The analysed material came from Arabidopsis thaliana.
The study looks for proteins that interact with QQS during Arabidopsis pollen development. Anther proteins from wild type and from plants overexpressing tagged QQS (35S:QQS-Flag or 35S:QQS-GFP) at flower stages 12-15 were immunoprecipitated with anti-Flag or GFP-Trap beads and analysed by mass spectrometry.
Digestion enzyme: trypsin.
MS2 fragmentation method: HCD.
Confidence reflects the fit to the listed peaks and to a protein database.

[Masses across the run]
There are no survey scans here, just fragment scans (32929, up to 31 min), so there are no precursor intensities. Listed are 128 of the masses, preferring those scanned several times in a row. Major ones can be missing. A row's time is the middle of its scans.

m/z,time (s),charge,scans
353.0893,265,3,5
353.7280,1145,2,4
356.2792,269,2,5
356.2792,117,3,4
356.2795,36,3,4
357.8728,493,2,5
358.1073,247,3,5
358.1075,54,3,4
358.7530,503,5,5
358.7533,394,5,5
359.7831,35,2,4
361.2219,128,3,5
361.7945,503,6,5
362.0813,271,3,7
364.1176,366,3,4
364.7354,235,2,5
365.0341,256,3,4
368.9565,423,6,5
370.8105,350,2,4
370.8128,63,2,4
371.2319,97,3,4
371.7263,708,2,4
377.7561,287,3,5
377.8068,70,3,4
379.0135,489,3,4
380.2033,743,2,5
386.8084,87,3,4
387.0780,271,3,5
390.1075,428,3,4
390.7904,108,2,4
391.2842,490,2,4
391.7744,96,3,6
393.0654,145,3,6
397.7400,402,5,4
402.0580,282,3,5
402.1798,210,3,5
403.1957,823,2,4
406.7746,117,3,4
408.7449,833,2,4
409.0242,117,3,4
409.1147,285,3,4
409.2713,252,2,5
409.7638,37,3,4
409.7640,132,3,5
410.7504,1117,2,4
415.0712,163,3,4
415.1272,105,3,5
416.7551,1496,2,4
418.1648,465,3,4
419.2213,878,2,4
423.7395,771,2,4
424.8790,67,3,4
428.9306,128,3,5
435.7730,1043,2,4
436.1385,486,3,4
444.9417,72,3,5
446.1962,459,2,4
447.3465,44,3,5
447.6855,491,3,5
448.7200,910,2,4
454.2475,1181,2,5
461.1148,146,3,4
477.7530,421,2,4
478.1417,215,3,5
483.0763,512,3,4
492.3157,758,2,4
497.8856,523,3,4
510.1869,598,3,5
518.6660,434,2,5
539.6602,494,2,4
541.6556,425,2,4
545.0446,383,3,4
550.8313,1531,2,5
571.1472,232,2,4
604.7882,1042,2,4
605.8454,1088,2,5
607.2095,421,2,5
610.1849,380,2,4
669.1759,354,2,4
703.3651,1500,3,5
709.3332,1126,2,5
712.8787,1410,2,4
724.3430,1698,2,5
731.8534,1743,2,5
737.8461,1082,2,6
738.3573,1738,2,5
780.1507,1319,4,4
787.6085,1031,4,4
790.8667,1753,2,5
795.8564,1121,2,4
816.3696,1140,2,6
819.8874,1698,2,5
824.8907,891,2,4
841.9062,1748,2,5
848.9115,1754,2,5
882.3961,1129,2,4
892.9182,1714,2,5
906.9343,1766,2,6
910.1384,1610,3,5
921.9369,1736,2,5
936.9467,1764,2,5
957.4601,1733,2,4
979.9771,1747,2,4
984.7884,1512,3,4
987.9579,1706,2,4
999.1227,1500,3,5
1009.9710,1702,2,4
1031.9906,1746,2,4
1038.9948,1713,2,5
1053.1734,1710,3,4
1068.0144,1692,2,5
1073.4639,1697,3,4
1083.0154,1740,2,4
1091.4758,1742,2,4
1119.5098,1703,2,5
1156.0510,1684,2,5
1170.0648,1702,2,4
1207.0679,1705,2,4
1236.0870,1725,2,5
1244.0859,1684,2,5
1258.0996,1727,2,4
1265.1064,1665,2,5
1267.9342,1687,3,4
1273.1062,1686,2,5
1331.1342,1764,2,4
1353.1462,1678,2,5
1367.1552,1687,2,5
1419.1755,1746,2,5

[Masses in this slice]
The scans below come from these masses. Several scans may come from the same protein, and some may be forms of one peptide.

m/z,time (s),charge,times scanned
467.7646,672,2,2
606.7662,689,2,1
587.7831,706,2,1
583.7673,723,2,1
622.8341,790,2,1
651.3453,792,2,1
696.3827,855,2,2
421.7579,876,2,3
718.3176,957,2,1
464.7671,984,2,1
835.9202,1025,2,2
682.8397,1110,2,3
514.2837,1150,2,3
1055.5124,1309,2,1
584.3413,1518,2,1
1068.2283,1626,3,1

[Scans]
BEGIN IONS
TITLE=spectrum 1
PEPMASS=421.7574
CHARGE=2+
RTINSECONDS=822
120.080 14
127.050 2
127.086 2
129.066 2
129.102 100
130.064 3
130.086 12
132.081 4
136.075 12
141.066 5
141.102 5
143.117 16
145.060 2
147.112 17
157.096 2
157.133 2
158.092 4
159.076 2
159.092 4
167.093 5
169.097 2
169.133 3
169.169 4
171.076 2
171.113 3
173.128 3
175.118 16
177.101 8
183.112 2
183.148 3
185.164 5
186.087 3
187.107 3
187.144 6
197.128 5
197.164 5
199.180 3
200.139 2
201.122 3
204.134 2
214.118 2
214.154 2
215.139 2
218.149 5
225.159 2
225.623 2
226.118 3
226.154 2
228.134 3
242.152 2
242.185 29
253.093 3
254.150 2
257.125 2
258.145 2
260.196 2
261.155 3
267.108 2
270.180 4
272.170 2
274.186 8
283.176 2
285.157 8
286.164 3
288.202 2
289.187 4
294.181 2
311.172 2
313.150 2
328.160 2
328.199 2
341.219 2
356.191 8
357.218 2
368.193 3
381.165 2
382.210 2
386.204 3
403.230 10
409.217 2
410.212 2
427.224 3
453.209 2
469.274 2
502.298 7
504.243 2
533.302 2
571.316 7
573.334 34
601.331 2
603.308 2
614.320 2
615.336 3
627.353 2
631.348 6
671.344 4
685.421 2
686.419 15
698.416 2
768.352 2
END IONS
Best hit: [Carbamidomethyl]-VLAVNAAK
Reliability: very likely
Protein: T-complex protein 1 subunit alpha (CCT1, P28769)
Labelled peaks:
147.112  y1
218.149  y2
289.187  y3
403.230  y4
502.298  y5
573.334  y6
686.419  y7
157.096  b1
270.180  b2
341.219  b3
130.086  y1-NH3
200.139  y2-H2O
201.122  y2-NH3
386.204  y4-NH3
129.102  a1
242.185  a2
143.117  AV-CO internal
158.092  NA-CO internal
171.113  AV internal
186.087  NA internal
214.118  VN internal
257.125  NAA internal
285.157  AVN internal
356.191  AVNA internal

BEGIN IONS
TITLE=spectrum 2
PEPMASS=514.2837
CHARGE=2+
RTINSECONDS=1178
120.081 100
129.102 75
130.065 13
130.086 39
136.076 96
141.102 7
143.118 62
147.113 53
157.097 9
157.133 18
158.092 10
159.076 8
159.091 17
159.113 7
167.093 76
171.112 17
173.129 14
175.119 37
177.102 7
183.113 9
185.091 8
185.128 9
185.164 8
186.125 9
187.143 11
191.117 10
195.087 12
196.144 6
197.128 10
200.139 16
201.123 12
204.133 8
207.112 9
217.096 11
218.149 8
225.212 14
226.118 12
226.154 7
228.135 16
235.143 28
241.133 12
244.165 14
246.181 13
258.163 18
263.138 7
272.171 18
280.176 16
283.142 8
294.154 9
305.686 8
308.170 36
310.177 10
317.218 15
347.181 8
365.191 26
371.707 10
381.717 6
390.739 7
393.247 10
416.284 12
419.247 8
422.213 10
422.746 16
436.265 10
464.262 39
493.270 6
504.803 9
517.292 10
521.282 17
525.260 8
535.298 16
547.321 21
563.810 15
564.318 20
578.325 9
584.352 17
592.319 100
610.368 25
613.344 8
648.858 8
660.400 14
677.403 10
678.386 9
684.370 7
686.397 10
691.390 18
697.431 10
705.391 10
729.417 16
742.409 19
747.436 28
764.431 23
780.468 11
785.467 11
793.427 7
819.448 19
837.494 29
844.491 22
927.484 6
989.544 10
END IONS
Best hit: VYSVGQFVK selected as M+1
Reliability: very likely
Protein: Protein KINASE OF THE OUTER CHLOROPLAST MEMBRANE 1 (KOC1, Q8RWX4)
Labelled peaks:
147.113  y1
246.181  y2
393.247  y3
578.325  y5
677.403  y6
764.431  y7
927.484  y8
263.138  b2
129.102  y1-H2O
130.086  y1-NH3
235.143  a2
120.081  immonium F
136.076  immonium Y

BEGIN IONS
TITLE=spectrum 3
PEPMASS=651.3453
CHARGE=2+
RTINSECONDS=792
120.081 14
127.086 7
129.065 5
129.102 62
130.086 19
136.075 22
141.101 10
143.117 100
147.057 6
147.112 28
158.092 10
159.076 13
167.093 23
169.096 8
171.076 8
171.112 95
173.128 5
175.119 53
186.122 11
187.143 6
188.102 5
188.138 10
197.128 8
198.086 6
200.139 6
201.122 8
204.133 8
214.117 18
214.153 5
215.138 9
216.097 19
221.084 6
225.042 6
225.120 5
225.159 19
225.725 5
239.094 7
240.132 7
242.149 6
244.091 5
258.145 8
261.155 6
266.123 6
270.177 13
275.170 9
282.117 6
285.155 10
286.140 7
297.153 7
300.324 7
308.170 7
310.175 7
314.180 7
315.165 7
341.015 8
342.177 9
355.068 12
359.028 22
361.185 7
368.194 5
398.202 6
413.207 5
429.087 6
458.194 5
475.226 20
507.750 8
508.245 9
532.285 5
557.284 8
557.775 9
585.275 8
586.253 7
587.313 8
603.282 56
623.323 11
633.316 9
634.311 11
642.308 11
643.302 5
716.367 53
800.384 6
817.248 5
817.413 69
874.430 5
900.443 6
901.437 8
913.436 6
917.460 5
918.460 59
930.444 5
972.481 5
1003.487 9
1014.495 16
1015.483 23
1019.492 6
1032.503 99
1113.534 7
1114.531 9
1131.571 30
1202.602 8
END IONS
Best hit: VAVNTTIQNE[Carbamidomethyl]R
Reliability: very likely
Protein: Coatomer subunit beta-1 (At4g31480, Q9SV21) (or a close relative)
Labelled peaks:
175.119  y1
361.185  y2
475.226  y3
603.282  y4
716.367  y5
817.413  y6
918.460  y7
1032.503  y8
1131.571  y9
1202.602  y10
171.112  b2
270.177  b3
158.092  y1-NH3
458.194  y3-NH3
585.275  y4-H2O
586.253  y4-NH3
800.384  y6-NH3
900.443  y7-H2O
901.437  y7-NH3
1014.495  y8-H2O
1015.483  y8-NH3
507.750  y8-H2O++
508.245  y8-NH3++
557.284  y9-H2O++
557.775  y9-NH3++
143.117  a2
186.122  VN-CO internal
187.143  TI-CO internal
188.102  NT-CO internal
197.128  TI-H2O internal
198.086  NT-H2O internal
214.117  VN internal
214.153  IQ-CO internal
215.138  TI internal
216.097  NT internal
242.149  IQ internal
285.155  AVN internal
297.153  VNT-H2O internal
315.165  VNT internal

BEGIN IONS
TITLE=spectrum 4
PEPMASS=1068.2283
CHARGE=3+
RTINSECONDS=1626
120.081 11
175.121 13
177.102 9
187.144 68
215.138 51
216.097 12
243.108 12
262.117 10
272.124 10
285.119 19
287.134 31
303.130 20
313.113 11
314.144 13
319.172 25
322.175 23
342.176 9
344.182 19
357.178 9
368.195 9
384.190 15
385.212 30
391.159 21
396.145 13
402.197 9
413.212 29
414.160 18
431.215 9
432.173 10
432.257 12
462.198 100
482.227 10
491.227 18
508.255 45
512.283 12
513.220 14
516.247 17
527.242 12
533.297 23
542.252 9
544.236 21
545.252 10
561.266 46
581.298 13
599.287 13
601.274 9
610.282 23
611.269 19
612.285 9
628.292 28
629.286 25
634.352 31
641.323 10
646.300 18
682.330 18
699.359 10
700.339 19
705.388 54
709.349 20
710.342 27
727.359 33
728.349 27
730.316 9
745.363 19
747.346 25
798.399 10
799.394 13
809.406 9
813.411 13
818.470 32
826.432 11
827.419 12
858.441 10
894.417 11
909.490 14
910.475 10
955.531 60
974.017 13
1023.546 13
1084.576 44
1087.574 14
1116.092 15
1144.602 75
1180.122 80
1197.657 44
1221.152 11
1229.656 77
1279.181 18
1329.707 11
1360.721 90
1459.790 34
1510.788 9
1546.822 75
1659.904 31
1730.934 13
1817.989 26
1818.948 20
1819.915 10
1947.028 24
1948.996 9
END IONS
Best hit: TLESNTVVAGGGAVESALSVYLEHLATTLGSR
Reliability: near certain
Protein: T-complex protein 1 subunit alpha (CCT1, P28769)
Labelled peaks:
175.121  y1
319.172  y3
432.257  y4
533.297  y5
634.352  y6
705.388  y7
818.470  y8
955.531  y9
1084.576  y10
1197.657  y11
1360.721  y12
1459.790  y13
1546.822  y14
1659.904  y15
1730.934  y16
1817.989  y17
909.490  y17++
1947.028  y18
974.017  y18++
1023.546  y19++
1087.574  y21++
1116.092  y22++
1144.602  y23++
1180.122  y24++
1229.656  y25++
1279.181  y26++
1329.707  y27++
215.138  b2
344.182  b3
431.215  b4
545.252  b5
646.300  b6
745.363  b7
1221.152  y25-NH3++
527.242  b5-H2O
628.292  b6-H2O
629.286  b6-NH3
727.359  b7-H2O
728.349  b7-NH3
826.432  b8-H2O
827.419  b8-NH3
187.144  a2
216.097  NT internal
243.108  AGGG internal
285.119  SNT-H2O internal
303.130  SNT internal
357.178  GAVE internal
402.197  SNTV internal
432.173  ESNT internal

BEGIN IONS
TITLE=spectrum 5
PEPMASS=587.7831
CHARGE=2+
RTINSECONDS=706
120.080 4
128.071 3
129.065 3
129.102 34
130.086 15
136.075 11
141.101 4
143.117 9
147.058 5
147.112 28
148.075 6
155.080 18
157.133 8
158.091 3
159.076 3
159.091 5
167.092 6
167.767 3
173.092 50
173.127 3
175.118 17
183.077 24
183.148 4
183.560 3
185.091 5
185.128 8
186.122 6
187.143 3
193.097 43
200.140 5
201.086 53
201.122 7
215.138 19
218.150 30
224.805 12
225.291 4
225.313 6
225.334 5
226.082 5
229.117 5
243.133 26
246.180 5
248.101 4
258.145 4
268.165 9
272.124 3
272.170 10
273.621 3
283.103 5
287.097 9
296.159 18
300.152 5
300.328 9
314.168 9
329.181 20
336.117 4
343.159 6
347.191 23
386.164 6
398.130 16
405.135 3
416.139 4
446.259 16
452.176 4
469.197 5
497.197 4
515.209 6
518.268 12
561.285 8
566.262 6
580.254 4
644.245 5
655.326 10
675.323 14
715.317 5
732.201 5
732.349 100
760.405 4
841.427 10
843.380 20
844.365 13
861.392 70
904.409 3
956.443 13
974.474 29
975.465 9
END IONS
Best hit: EALEGNDVEAK
Reliability: near certain
Protein: Coatomer subunit beta-1 (At4g31480, Q9SV21) (or a close relative)
Labelled peaks:
147.112  y1
218.150  y2
347.191  y3
446.259  y4
561.285  y5
675.323  y6
732.349  y7
861.392  y8
974.474  y9
201.086  b2
314.168  b3
129.102  y1-H2O
130.086  y1-NH3
200.140  y2-H2O
201.122  y2-NH3
329.181  y3-H2O
715.317  y7-NH3
843.380  y8-H2O
844.365  y8-NH3
183.077  b2-H2O
296.159  b3-H2O
173.092  a2
157.133  AL-CO internal
185.128  AL internal
215.138  LE-CO internal
229.117  VE internal
243.133  LE internal
287.097  GND internal
300.152  LEG internal
386.164  GNDV internal
416.139  EGND internal

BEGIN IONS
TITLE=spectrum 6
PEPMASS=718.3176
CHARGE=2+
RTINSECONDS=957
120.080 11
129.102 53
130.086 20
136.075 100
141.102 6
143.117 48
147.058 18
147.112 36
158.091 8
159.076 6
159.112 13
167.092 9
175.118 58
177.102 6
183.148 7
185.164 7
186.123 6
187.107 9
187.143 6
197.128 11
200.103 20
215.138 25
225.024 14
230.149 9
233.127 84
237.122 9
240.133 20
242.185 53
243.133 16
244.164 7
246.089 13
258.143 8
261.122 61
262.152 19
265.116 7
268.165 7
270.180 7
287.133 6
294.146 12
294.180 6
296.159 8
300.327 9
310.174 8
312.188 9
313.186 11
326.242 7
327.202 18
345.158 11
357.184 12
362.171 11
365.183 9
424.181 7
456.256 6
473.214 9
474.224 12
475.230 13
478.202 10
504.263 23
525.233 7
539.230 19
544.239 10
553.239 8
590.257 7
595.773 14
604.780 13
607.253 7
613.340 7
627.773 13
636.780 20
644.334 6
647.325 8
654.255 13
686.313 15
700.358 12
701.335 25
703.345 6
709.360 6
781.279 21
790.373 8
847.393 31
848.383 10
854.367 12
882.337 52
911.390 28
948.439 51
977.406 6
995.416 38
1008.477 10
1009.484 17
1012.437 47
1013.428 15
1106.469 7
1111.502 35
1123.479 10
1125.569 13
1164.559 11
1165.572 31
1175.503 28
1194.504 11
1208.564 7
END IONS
Best hit: YPYTGSLDC[Propionamide]AM[Oxidation]K
Reliability: very likely
Protein: Mitochondrial dicarboxylate/tricarboxylate transporter DTC (DTC, Q9C5M0)
Labelled peaks:
147.112  y1
294.146  y2
365.183  y3
539.230  y4
654.255  y5
854.367  y7
911.390  y8
1012.437  y9
1175.503  y10
636.780  y11++
261.122  b2
424.181  b3
525.233  b4
129.102  y1-H2O
130.086  y1-NH3
230.149  y2-CH4SO
475.230  y4-CH4SO
590.257  y5-CH4SO
703.345  y6-CH4SO
790.373  y7-CH4SO
847.393  y8-CH4SO
948.439  y9-CH4SO
995.416  y9-NH3
1111.502  y10-CH4SO
604.780  y11-CH4SO++
627.773  y11-H2O++
233.127  a2
686.313  p-CH4SO++
240.133  GSL-H2O internal
258.143  GSL internal
362.171  PYT internal
136.075  immonium Y

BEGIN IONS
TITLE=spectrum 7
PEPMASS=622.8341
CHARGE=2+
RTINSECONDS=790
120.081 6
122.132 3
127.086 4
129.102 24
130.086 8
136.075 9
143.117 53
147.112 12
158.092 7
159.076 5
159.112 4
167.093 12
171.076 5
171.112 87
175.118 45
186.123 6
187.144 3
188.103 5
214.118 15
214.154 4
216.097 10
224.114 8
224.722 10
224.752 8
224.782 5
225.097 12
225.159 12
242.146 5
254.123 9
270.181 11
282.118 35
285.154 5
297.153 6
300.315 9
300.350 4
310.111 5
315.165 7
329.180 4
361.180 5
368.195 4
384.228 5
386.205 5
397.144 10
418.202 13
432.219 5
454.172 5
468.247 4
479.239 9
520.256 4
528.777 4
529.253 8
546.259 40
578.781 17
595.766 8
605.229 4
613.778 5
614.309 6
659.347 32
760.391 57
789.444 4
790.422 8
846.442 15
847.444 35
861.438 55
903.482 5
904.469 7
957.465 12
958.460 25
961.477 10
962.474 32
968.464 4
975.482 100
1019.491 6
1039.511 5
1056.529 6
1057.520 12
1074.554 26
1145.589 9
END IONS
Compared with scan 3, the neutral mass is about 57.02 Da lighter. Recurring here: scan 3's b2, b3 and y1. Moved by the same mass: that scan's y3 to 418.202, y4 to 546.259, y5 to 659.347, y6 to 760.391, y7 to 861.438.
Best hit: VAVNTTIQNER
Reliability: near certain
Protein: Coatomer subunit beta-1 (At4g31480, Q9SV21) (or a close relative)
Labelled peaks:
175.118  y1
418.202  y3
546.259  y4
659.347  y5
760.391  y6
861.438  y7
975.482  y8
1074.554  y9
1145.589  y10
171.112  b2
270.181  b3
384.228  b4
158.092  y1-NH3
957.465  y8-H2O
958.460  y8-NH3
479.239  y8-H2O++
1056.529  y9-H2O
1057.520  y9-NH3
528.777  y9-H2O++
468.247  b5-NH3
143.117  a2
614.309  p-NH3++
186.123  VN-CO internal
188.103  NT-CO internal
214.118  VN internal
216.097  NT internal
285.154  AVN internal
297.153  VNT-H2O internal
315.165  VNT internal
386.205  AVNT internal

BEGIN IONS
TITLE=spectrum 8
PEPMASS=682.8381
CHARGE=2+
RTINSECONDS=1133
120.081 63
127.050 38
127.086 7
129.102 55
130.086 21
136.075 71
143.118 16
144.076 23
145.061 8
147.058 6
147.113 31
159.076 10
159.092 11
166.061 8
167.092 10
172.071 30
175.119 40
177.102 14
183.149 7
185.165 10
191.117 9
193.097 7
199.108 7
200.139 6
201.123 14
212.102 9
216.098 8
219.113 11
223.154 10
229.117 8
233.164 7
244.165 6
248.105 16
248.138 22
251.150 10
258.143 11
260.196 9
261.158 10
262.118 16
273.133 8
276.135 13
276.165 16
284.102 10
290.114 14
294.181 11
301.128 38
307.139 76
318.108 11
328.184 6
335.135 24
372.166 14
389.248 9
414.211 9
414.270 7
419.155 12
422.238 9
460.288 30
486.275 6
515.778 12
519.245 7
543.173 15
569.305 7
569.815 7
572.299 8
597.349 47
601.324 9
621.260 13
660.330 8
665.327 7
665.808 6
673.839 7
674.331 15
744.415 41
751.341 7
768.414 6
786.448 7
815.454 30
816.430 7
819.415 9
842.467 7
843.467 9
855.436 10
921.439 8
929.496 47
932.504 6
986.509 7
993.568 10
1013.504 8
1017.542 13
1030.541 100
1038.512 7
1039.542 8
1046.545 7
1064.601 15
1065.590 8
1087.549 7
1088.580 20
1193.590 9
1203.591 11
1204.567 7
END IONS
Best hit: [Carbamidomethyl]-NYTNAFHALTR
Reliability: very likely
Protein: Mitochondrial dicarboxylate/tricarboxylate transporter DTC (DTC, Q9C5M0)
Labelled peaks:
175.119  y1
276.165  y2
389.248  y3
460.288  y4
597.349  y5
744.415  y6
815.454  y7
929.496  y8
1030.541  y9
515.778  y9++
1193.590  y10
172.071  b1
335.135  b2
621.260  b5
1013.504  y9-NH3
318.108  b2-NH3
419.155  b3-NH3
144.076  a1
307.139  a2
673.839  p-H2O++
674.331  p-NH3++
191.117  AF-CO internal
216.098  TN internal
219.113  AF internal
120.081  immonium F
136.075  immonium Y

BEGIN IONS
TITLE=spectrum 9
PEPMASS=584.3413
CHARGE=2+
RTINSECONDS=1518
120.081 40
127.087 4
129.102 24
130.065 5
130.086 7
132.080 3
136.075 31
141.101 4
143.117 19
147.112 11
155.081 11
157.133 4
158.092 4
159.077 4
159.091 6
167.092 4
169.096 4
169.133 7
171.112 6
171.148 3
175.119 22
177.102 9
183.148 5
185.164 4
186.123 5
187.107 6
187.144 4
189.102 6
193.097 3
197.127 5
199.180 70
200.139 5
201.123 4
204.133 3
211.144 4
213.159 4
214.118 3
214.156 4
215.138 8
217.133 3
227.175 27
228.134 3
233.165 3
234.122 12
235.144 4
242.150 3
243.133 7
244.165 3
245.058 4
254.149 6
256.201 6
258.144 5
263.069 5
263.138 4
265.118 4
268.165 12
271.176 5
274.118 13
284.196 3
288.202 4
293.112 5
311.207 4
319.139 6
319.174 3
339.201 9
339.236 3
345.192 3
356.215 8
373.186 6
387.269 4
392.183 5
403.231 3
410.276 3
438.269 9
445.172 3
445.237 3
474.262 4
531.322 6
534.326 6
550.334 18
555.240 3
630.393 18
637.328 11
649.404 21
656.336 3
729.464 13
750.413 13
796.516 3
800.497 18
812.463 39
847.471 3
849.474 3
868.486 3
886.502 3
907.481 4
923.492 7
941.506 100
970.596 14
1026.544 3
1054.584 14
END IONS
Best hit: IIEYVYVLR
Reliability: near certain
Protein: Glutathione S-transferase U26 (GSTU26, Q9SHH8)
Labelled peaks:
175.119  y1
288.202  y2
387.269  y3
550.334  y4
649.404  y5
812.463  y6
941.506  y7
1054.584  y8
227.175  b2
356.215  b3
158.092  y1-NH3
271.176  y2-NH3
923.492  y7-H2O
199.180  a2
185.164  VL-CO internal
213.159  VL internal
215.138  IE-CO internal
235.144  YV-CO internal
243.133  IE internal
263.138  YV internal
265.118  EY-CO internal
293.112  EY internal
392.183  EYV internal
555.240  EYVY internal
136.075  immonium Y
Likely also present: VPGLAVVIVGSR (2+), giving b2 197.127, b3 254.149, y3 319.174, b5 438.269, y5 531.322, y6 630.393, y7 729.464, y8 800.497, y10 970.596

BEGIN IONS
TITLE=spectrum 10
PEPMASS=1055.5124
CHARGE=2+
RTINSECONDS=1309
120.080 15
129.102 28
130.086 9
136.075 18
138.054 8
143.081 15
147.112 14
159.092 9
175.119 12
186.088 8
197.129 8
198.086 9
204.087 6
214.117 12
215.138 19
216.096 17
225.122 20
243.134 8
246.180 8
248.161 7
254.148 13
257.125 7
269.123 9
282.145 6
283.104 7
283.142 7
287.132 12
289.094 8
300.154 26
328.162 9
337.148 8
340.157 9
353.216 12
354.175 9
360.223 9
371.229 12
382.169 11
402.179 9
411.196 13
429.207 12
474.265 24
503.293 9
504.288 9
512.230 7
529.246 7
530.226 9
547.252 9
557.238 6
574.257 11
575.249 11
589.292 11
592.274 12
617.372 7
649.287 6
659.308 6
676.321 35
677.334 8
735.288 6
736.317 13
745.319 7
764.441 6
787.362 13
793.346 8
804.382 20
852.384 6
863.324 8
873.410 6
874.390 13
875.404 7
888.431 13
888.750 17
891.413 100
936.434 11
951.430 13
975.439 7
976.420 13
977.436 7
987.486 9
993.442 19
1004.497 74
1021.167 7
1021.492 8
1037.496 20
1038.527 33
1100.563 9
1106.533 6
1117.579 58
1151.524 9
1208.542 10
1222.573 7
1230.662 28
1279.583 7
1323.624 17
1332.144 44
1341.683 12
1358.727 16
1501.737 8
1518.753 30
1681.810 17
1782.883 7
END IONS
Best hit: AAANTYC[Carbamidomethyl]QLLLSQSDNNVK
Reliability: near certain
Protein: Coatomer subunit beta-1 (At4g31480, Q9SV21) (or a close relative)
Labelled peaks:
147.112  y1
246.180  y2
360.223  y3
474.265  y4
589.292  y5
676.321  y6
804.382  y7
891.413  y8
1004.497  y9
1117.579  y10
1230.662  y11
1358.727  y12
1518.753  y13
1681.810  y14
143.081  b2
214.117  b3
328.162  b4
429.207  b5
592.274  b6
993.442  b9
1106.533  b10
129.102  y1-H2O
130.086  y1-NH3
787.362  y7-NH3
873.410  y8-H2O
874.390  y8-NH3
1100.563  y10-NH3
1501.737  y13-NH3
411.196  b5-H2O
574.257  b6-H2O
575.249  b6-NH3
863.324  b8-NH3
975.439  b9-H2O
976.420  b9-NH3
186.088  AN internal
198.086  NT-H2O internal
216.096  NT internal
257.125  AAN internal
269.123  ANT-H2O internal
287.132  ANT internal
289.094  C[Carbamidomethyl]Q internal
402.179  C[Carbamidomethyl]QL internal
136.075  immonium Y

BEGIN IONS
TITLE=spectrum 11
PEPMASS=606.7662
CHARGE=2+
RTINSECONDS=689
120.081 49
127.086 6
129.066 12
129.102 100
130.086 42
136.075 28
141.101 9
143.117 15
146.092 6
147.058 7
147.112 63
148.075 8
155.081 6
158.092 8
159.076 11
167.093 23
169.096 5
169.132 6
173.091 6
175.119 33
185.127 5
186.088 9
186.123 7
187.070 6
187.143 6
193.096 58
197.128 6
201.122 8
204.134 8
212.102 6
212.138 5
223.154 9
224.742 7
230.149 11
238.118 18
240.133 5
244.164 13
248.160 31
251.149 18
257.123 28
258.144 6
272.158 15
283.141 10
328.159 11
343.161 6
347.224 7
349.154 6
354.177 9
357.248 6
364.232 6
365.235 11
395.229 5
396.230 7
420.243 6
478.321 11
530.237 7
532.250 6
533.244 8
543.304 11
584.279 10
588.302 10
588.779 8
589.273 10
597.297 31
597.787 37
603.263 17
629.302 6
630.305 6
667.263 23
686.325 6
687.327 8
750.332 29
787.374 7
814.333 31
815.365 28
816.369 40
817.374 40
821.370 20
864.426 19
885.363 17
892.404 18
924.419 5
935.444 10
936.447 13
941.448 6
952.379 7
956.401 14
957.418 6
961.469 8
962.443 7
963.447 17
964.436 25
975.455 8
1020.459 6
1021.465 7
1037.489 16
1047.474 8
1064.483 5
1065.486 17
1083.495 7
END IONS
Best hit: AGQAAFGNM[Oxidation]C[Propionamide]R
Reliability: likely
Protein: Large ribosomal subunit protein uL4z (RPL4A, Q9SF40) (or a close relative), if the peptide is right
Labelled peaks:
175.119  y1
667.263  y5
814.333  y6
885.363  y7
956.401  y8
129.066  b2
257.123  b3
328.159  b4
158.092  y1-NH3
603.263  y5-CH4SO
750.332  y6-CH4SO
821.370  y7-CH4SO
892.404  y8-CH4SO
1020.459  y9-CH4SO
120.081  immonium F
1021.465  y9-CH4SO iso1

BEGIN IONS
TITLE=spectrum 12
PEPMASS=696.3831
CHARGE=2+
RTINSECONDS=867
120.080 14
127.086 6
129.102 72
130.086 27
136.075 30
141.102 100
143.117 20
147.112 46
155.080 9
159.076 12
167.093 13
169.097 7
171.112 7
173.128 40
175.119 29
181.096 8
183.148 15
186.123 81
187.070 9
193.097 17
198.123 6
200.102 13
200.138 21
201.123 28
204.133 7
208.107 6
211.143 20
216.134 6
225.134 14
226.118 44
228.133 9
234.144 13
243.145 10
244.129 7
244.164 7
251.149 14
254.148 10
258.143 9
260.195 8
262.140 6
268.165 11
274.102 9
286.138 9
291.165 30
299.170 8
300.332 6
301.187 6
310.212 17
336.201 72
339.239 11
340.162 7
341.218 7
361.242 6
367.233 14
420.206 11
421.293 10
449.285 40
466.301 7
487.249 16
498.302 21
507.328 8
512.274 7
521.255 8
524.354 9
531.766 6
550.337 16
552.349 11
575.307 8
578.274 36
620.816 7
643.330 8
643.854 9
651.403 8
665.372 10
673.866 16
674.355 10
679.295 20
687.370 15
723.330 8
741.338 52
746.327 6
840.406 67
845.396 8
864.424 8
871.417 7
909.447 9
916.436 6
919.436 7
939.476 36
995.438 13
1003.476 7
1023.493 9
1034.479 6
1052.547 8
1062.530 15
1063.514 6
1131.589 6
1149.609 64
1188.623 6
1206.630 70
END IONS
Best hit: [Carbamidomethyl]-KGPLVVYGTEGSK
Reliability: very likely
Protein: Large ribosomal subunit protein uL4z (RPL4A, Q9SF40)
Labelled peaks:
147.112  y1
234.144  y2
291.165  y3
420.206  y4
521.255  y5
578.274  y6
741.338  y7
840.406  y8
939.476  y9
1149.609  y11
575.307  y11++
1206.630  y12
186.123  b1
243.145  b2
552.349  b5
129.102  y1-H2O
130.086  y1-NH3
216.134  y2-H2O
723.330  y7-H2O
1188.623  y12-H2O
225.134  b2-H2O
226.118  b2-NH3
524.354  a5
687.370  p-H2O++
268.165  GPL internal
274.102  EGS internal
310.212  PLV internal
367.233  GPLV internal
136.075  immonium Y

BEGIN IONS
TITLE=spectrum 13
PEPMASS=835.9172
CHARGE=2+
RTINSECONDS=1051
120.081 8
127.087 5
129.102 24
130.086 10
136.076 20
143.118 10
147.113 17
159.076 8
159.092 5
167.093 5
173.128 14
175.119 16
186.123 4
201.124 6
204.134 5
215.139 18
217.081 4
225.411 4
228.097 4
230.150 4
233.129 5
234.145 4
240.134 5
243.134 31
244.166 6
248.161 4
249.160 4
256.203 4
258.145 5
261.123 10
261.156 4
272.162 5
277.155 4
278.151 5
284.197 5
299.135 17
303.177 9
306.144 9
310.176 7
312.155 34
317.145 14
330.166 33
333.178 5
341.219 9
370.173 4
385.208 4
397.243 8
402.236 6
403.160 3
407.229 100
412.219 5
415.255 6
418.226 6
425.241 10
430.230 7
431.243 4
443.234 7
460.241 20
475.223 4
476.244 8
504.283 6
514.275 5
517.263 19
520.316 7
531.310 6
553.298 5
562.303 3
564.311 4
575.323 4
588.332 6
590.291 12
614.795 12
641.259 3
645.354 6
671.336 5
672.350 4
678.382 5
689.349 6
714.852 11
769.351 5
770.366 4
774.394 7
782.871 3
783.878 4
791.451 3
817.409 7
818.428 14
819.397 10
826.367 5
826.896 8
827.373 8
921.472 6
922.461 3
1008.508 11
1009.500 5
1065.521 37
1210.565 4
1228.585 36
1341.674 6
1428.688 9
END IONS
Best hit: LESIYGSFEKPSE[Carbamidomethyl]K
Reliability: toss-up
Other candidates: LESIYGSFE[Carbamidomethyl]KPSEK - long shot
Positional isomers that this scan does not fully resolve.
Protein: Large ribosomal subunit protein uL4z (RPL4A, Q9SF40) (or a close relative), if the peptide is right
Labelled peaks for the first candidate:
147.113  y1
333.178  y2
517.263  y4
645.354  y5
774.394  y6
921.472  y7
1008.508  y8
1065.521  y9
1228.585  y10
614.795  y10++
1341.674  y11
671.336  y11++
1428.688  y12
714.852  y12++
243.134  b2
330.166  b3
129.102  y1-H2O
130.086  y1-NH3
1210.565  y10-H2O
770.366  y13-H2O++
312.155  b3-H2O
425.241  b4-H2O
215.139  a2
120.081  immonium F
136.076  immonium Y

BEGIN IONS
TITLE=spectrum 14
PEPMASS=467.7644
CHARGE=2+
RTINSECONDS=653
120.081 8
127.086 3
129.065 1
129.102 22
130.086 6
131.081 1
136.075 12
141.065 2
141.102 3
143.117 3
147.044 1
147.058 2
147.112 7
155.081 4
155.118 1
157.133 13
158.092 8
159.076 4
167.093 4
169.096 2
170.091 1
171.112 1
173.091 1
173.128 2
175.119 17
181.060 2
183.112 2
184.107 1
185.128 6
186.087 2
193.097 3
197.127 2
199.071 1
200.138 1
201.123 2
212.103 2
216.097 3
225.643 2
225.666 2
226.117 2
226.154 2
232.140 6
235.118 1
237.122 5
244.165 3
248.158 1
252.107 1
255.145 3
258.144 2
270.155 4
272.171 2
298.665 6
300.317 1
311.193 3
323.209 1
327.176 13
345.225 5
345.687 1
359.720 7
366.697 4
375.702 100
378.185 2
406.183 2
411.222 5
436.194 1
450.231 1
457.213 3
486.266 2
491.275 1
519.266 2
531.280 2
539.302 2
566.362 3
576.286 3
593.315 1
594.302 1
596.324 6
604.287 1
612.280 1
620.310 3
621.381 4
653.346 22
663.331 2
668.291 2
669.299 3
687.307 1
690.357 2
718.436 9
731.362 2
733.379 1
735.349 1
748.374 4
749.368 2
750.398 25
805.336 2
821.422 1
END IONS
Best hit: LAPGGH[Carbamidomethyl]LGR
Reliability: very likely
Protein: Large ribosomal subunit protein uL4z (RPL4A, Q9SF40) (or a close relative)
Labelled peaks:
175.119  y1
232.140  y2
345.225  y3
539.302  y4
270.155  y4++
596.324  y5
298.665  y5++
653.346  y6
327.176  y6++
750.398  y7
375.702  y7++
411.222  y8++
185.128  b2
158.092  y1-NH3
733.379  y7-NH3
157.133  a2
127.086  PG-CO internal
141.102  AP-CO internal
143.117  LG-CO internal
155.081  PG internal
169.096  AP internal
171.112  LG internal
212.103  PGG internal
226.117  APG internal
252.107  GH[Carbamidomethyl] internal
406.183  PGGH[Carbamidomethyl] internal
519.266  PGGH[Carbamidomethyl]L internal
576.286  PGGH[Carbamidomethyl]LG internal

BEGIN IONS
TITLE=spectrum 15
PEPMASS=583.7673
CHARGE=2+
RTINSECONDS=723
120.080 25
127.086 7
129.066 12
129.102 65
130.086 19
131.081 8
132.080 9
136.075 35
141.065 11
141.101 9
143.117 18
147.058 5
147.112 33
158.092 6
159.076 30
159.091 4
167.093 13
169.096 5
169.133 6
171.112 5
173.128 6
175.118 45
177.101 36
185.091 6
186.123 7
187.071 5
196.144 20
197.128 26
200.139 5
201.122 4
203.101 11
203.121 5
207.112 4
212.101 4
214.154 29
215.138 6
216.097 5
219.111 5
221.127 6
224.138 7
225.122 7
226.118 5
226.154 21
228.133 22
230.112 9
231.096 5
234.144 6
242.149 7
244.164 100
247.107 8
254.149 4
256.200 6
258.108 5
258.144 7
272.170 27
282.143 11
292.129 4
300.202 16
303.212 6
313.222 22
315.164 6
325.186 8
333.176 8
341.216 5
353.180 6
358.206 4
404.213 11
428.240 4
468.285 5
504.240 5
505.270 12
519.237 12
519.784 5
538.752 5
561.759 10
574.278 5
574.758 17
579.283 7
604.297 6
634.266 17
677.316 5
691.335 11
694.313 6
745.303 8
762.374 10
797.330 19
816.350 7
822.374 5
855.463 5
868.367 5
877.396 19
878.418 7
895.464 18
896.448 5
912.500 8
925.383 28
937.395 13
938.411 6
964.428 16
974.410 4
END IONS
Best hit: QIGAYDDAE[Carbamidomethyl]K
Reliability: very likely
Protein: Large ribosomal subunit protein uL4z (RPL4A, Q9SF40) (or a close relative)
Labelled peaks:
147.112  y1
333.176  y2
404.213  y3
519.237  y4
634.266  y5
797.330  y6
868.367  y7
925.383  y8
242.149  b2
129.102  y1-H2O
130.086  y1-NH3
315.164  y2-H2O
224.138  b2-H2O
225.122  b2-NH3
282.143  b3-NH3
353.180  b4-NH3
745.303  b7-H2O
816.350  b8-H2O
214.154  a2
574.758  p-H2O++
292.129  GAY internal
136.075  immonium Y

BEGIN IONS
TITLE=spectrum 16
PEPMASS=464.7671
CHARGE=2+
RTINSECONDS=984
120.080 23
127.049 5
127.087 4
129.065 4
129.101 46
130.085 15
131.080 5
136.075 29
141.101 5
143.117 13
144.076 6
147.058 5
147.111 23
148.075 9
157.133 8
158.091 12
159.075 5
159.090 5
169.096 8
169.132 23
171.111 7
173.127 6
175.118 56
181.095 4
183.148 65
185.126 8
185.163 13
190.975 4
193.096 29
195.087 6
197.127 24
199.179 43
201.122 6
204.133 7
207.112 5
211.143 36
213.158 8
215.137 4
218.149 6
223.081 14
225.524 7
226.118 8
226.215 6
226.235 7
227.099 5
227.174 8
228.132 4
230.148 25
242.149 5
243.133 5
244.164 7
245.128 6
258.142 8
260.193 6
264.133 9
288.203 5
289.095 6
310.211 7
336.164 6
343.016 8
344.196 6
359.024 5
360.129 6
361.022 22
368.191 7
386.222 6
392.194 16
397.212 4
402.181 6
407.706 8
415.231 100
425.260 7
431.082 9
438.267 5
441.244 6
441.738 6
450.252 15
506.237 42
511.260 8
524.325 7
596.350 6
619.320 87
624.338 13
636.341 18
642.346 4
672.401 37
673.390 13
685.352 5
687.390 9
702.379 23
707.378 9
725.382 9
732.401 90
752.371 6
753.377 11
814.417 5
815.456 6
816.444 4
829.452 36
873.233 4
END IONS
Best hit: VPLINC[Propionamide]AK
Reliability: very likely
Protein: T-complex protein 1 subunit alpha (CCT1, P28769)
Labelled peaks:
147.111  y1
218.149  y2
392.194  y3
506.237  y4
619.320  y5
732.401  y6
829.452  y7
415.231  y7++
197.127  b2
310.211  b3
129.101  y1-H2O
130.085  y1-NH3
201.122  y2-NH3
169.132  a2
360.129  NC[Propionamide]A internal
402.181  INC[Propionamide] internal
438.267  PLIN internal

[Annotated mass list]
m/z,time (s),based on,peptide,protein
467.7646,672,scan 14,LAPGGH[Carbamidomethyl]LGR,RPL4A (or a close relative)
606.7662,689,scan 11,AGQAAFGNM[Oxidation]C[Propionamide]R (uncertain),"RPL4A (or a close relative), if the peptide is right"
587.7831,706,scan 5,EALEGNDVEAK,At4g31480 (or a close relative)
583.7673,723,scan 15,QIGAYDDAE[Carbamidomethyl]K,RPL4A (or a close relative)
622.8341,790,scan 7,VAVNTTIQNER,At4g31480 (or a close relative)
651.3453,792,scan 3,VAVNTTIQNE[Carbamidomethyl]R,At4g31480 (or a close relative)
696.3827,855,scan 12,[Carbamidomethyl]-KGPLVVYGTEGSK,RPL4A
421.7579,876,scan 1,[Carbamidomethyl]-VLAVNAAK,CCT1
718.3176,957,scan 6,YPYTGSLDC[Propionamide]AM[Oxidation]K,DTC
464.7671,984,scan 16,VPLINC[Propionamide]AK,CCT1
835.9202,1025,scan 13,LESIYGSFEKPSE[Carbamidomethyl]K (only a guess),"RPL4A (or a close relative), if the peptide is right"
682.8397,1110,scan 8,[Carbamidomethyl]-NYTNAFHALTR,DTC
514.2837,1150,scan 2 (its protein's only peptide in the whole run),VYSVGQFVK selected as M+1,KOC1 (rests on one peptide)
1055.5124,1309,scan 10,AAANTYC[Carbamidomethyl]QLLLSQSDNNVK,At4g31480 (or a close relative)
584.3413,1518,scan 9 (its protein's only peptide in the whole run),IIEYVYVLR,GSTU26 (rests on one peptide)
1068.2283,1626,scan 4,TLESNTVVAGGGAVESALSVYLEHLATTLGSR,CCT1

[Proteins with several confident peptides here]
- Scans 1, 4 and 16: 3 peptides of T-complex protein 1 subunit alpha (CCT1, P28769). These scans cover residues 149-156, 405-436 and 454-461 of its 545 residues.
- Scans 3, 5, 7 and 10: 3 peptides of Coatomer subunit beta-1 (At4g31480, Q9SV21). These scans cover residues 24-34, 278-296 and 853-863 of its 948 residues. Each could also come from a close relative.
- Scans 6 and 8: 2 peptides of Mitochondrial dicarboxylate/tricarboxylate transporter DTC (DTC, Q9C5M0). These scans cover residues 146-156 and 243-254 of its 298 residues.
- Scans 12, 14 and 15: 3 peptides of Large ribosomal subunit protein uL4z (RPL4A, Q9SF40). These scans cover residues 178-187, 210-222 and 246-254 of its 406 residues. 2 of the peptides could also come from a close relative. Scans 11 and 13 may belong here too.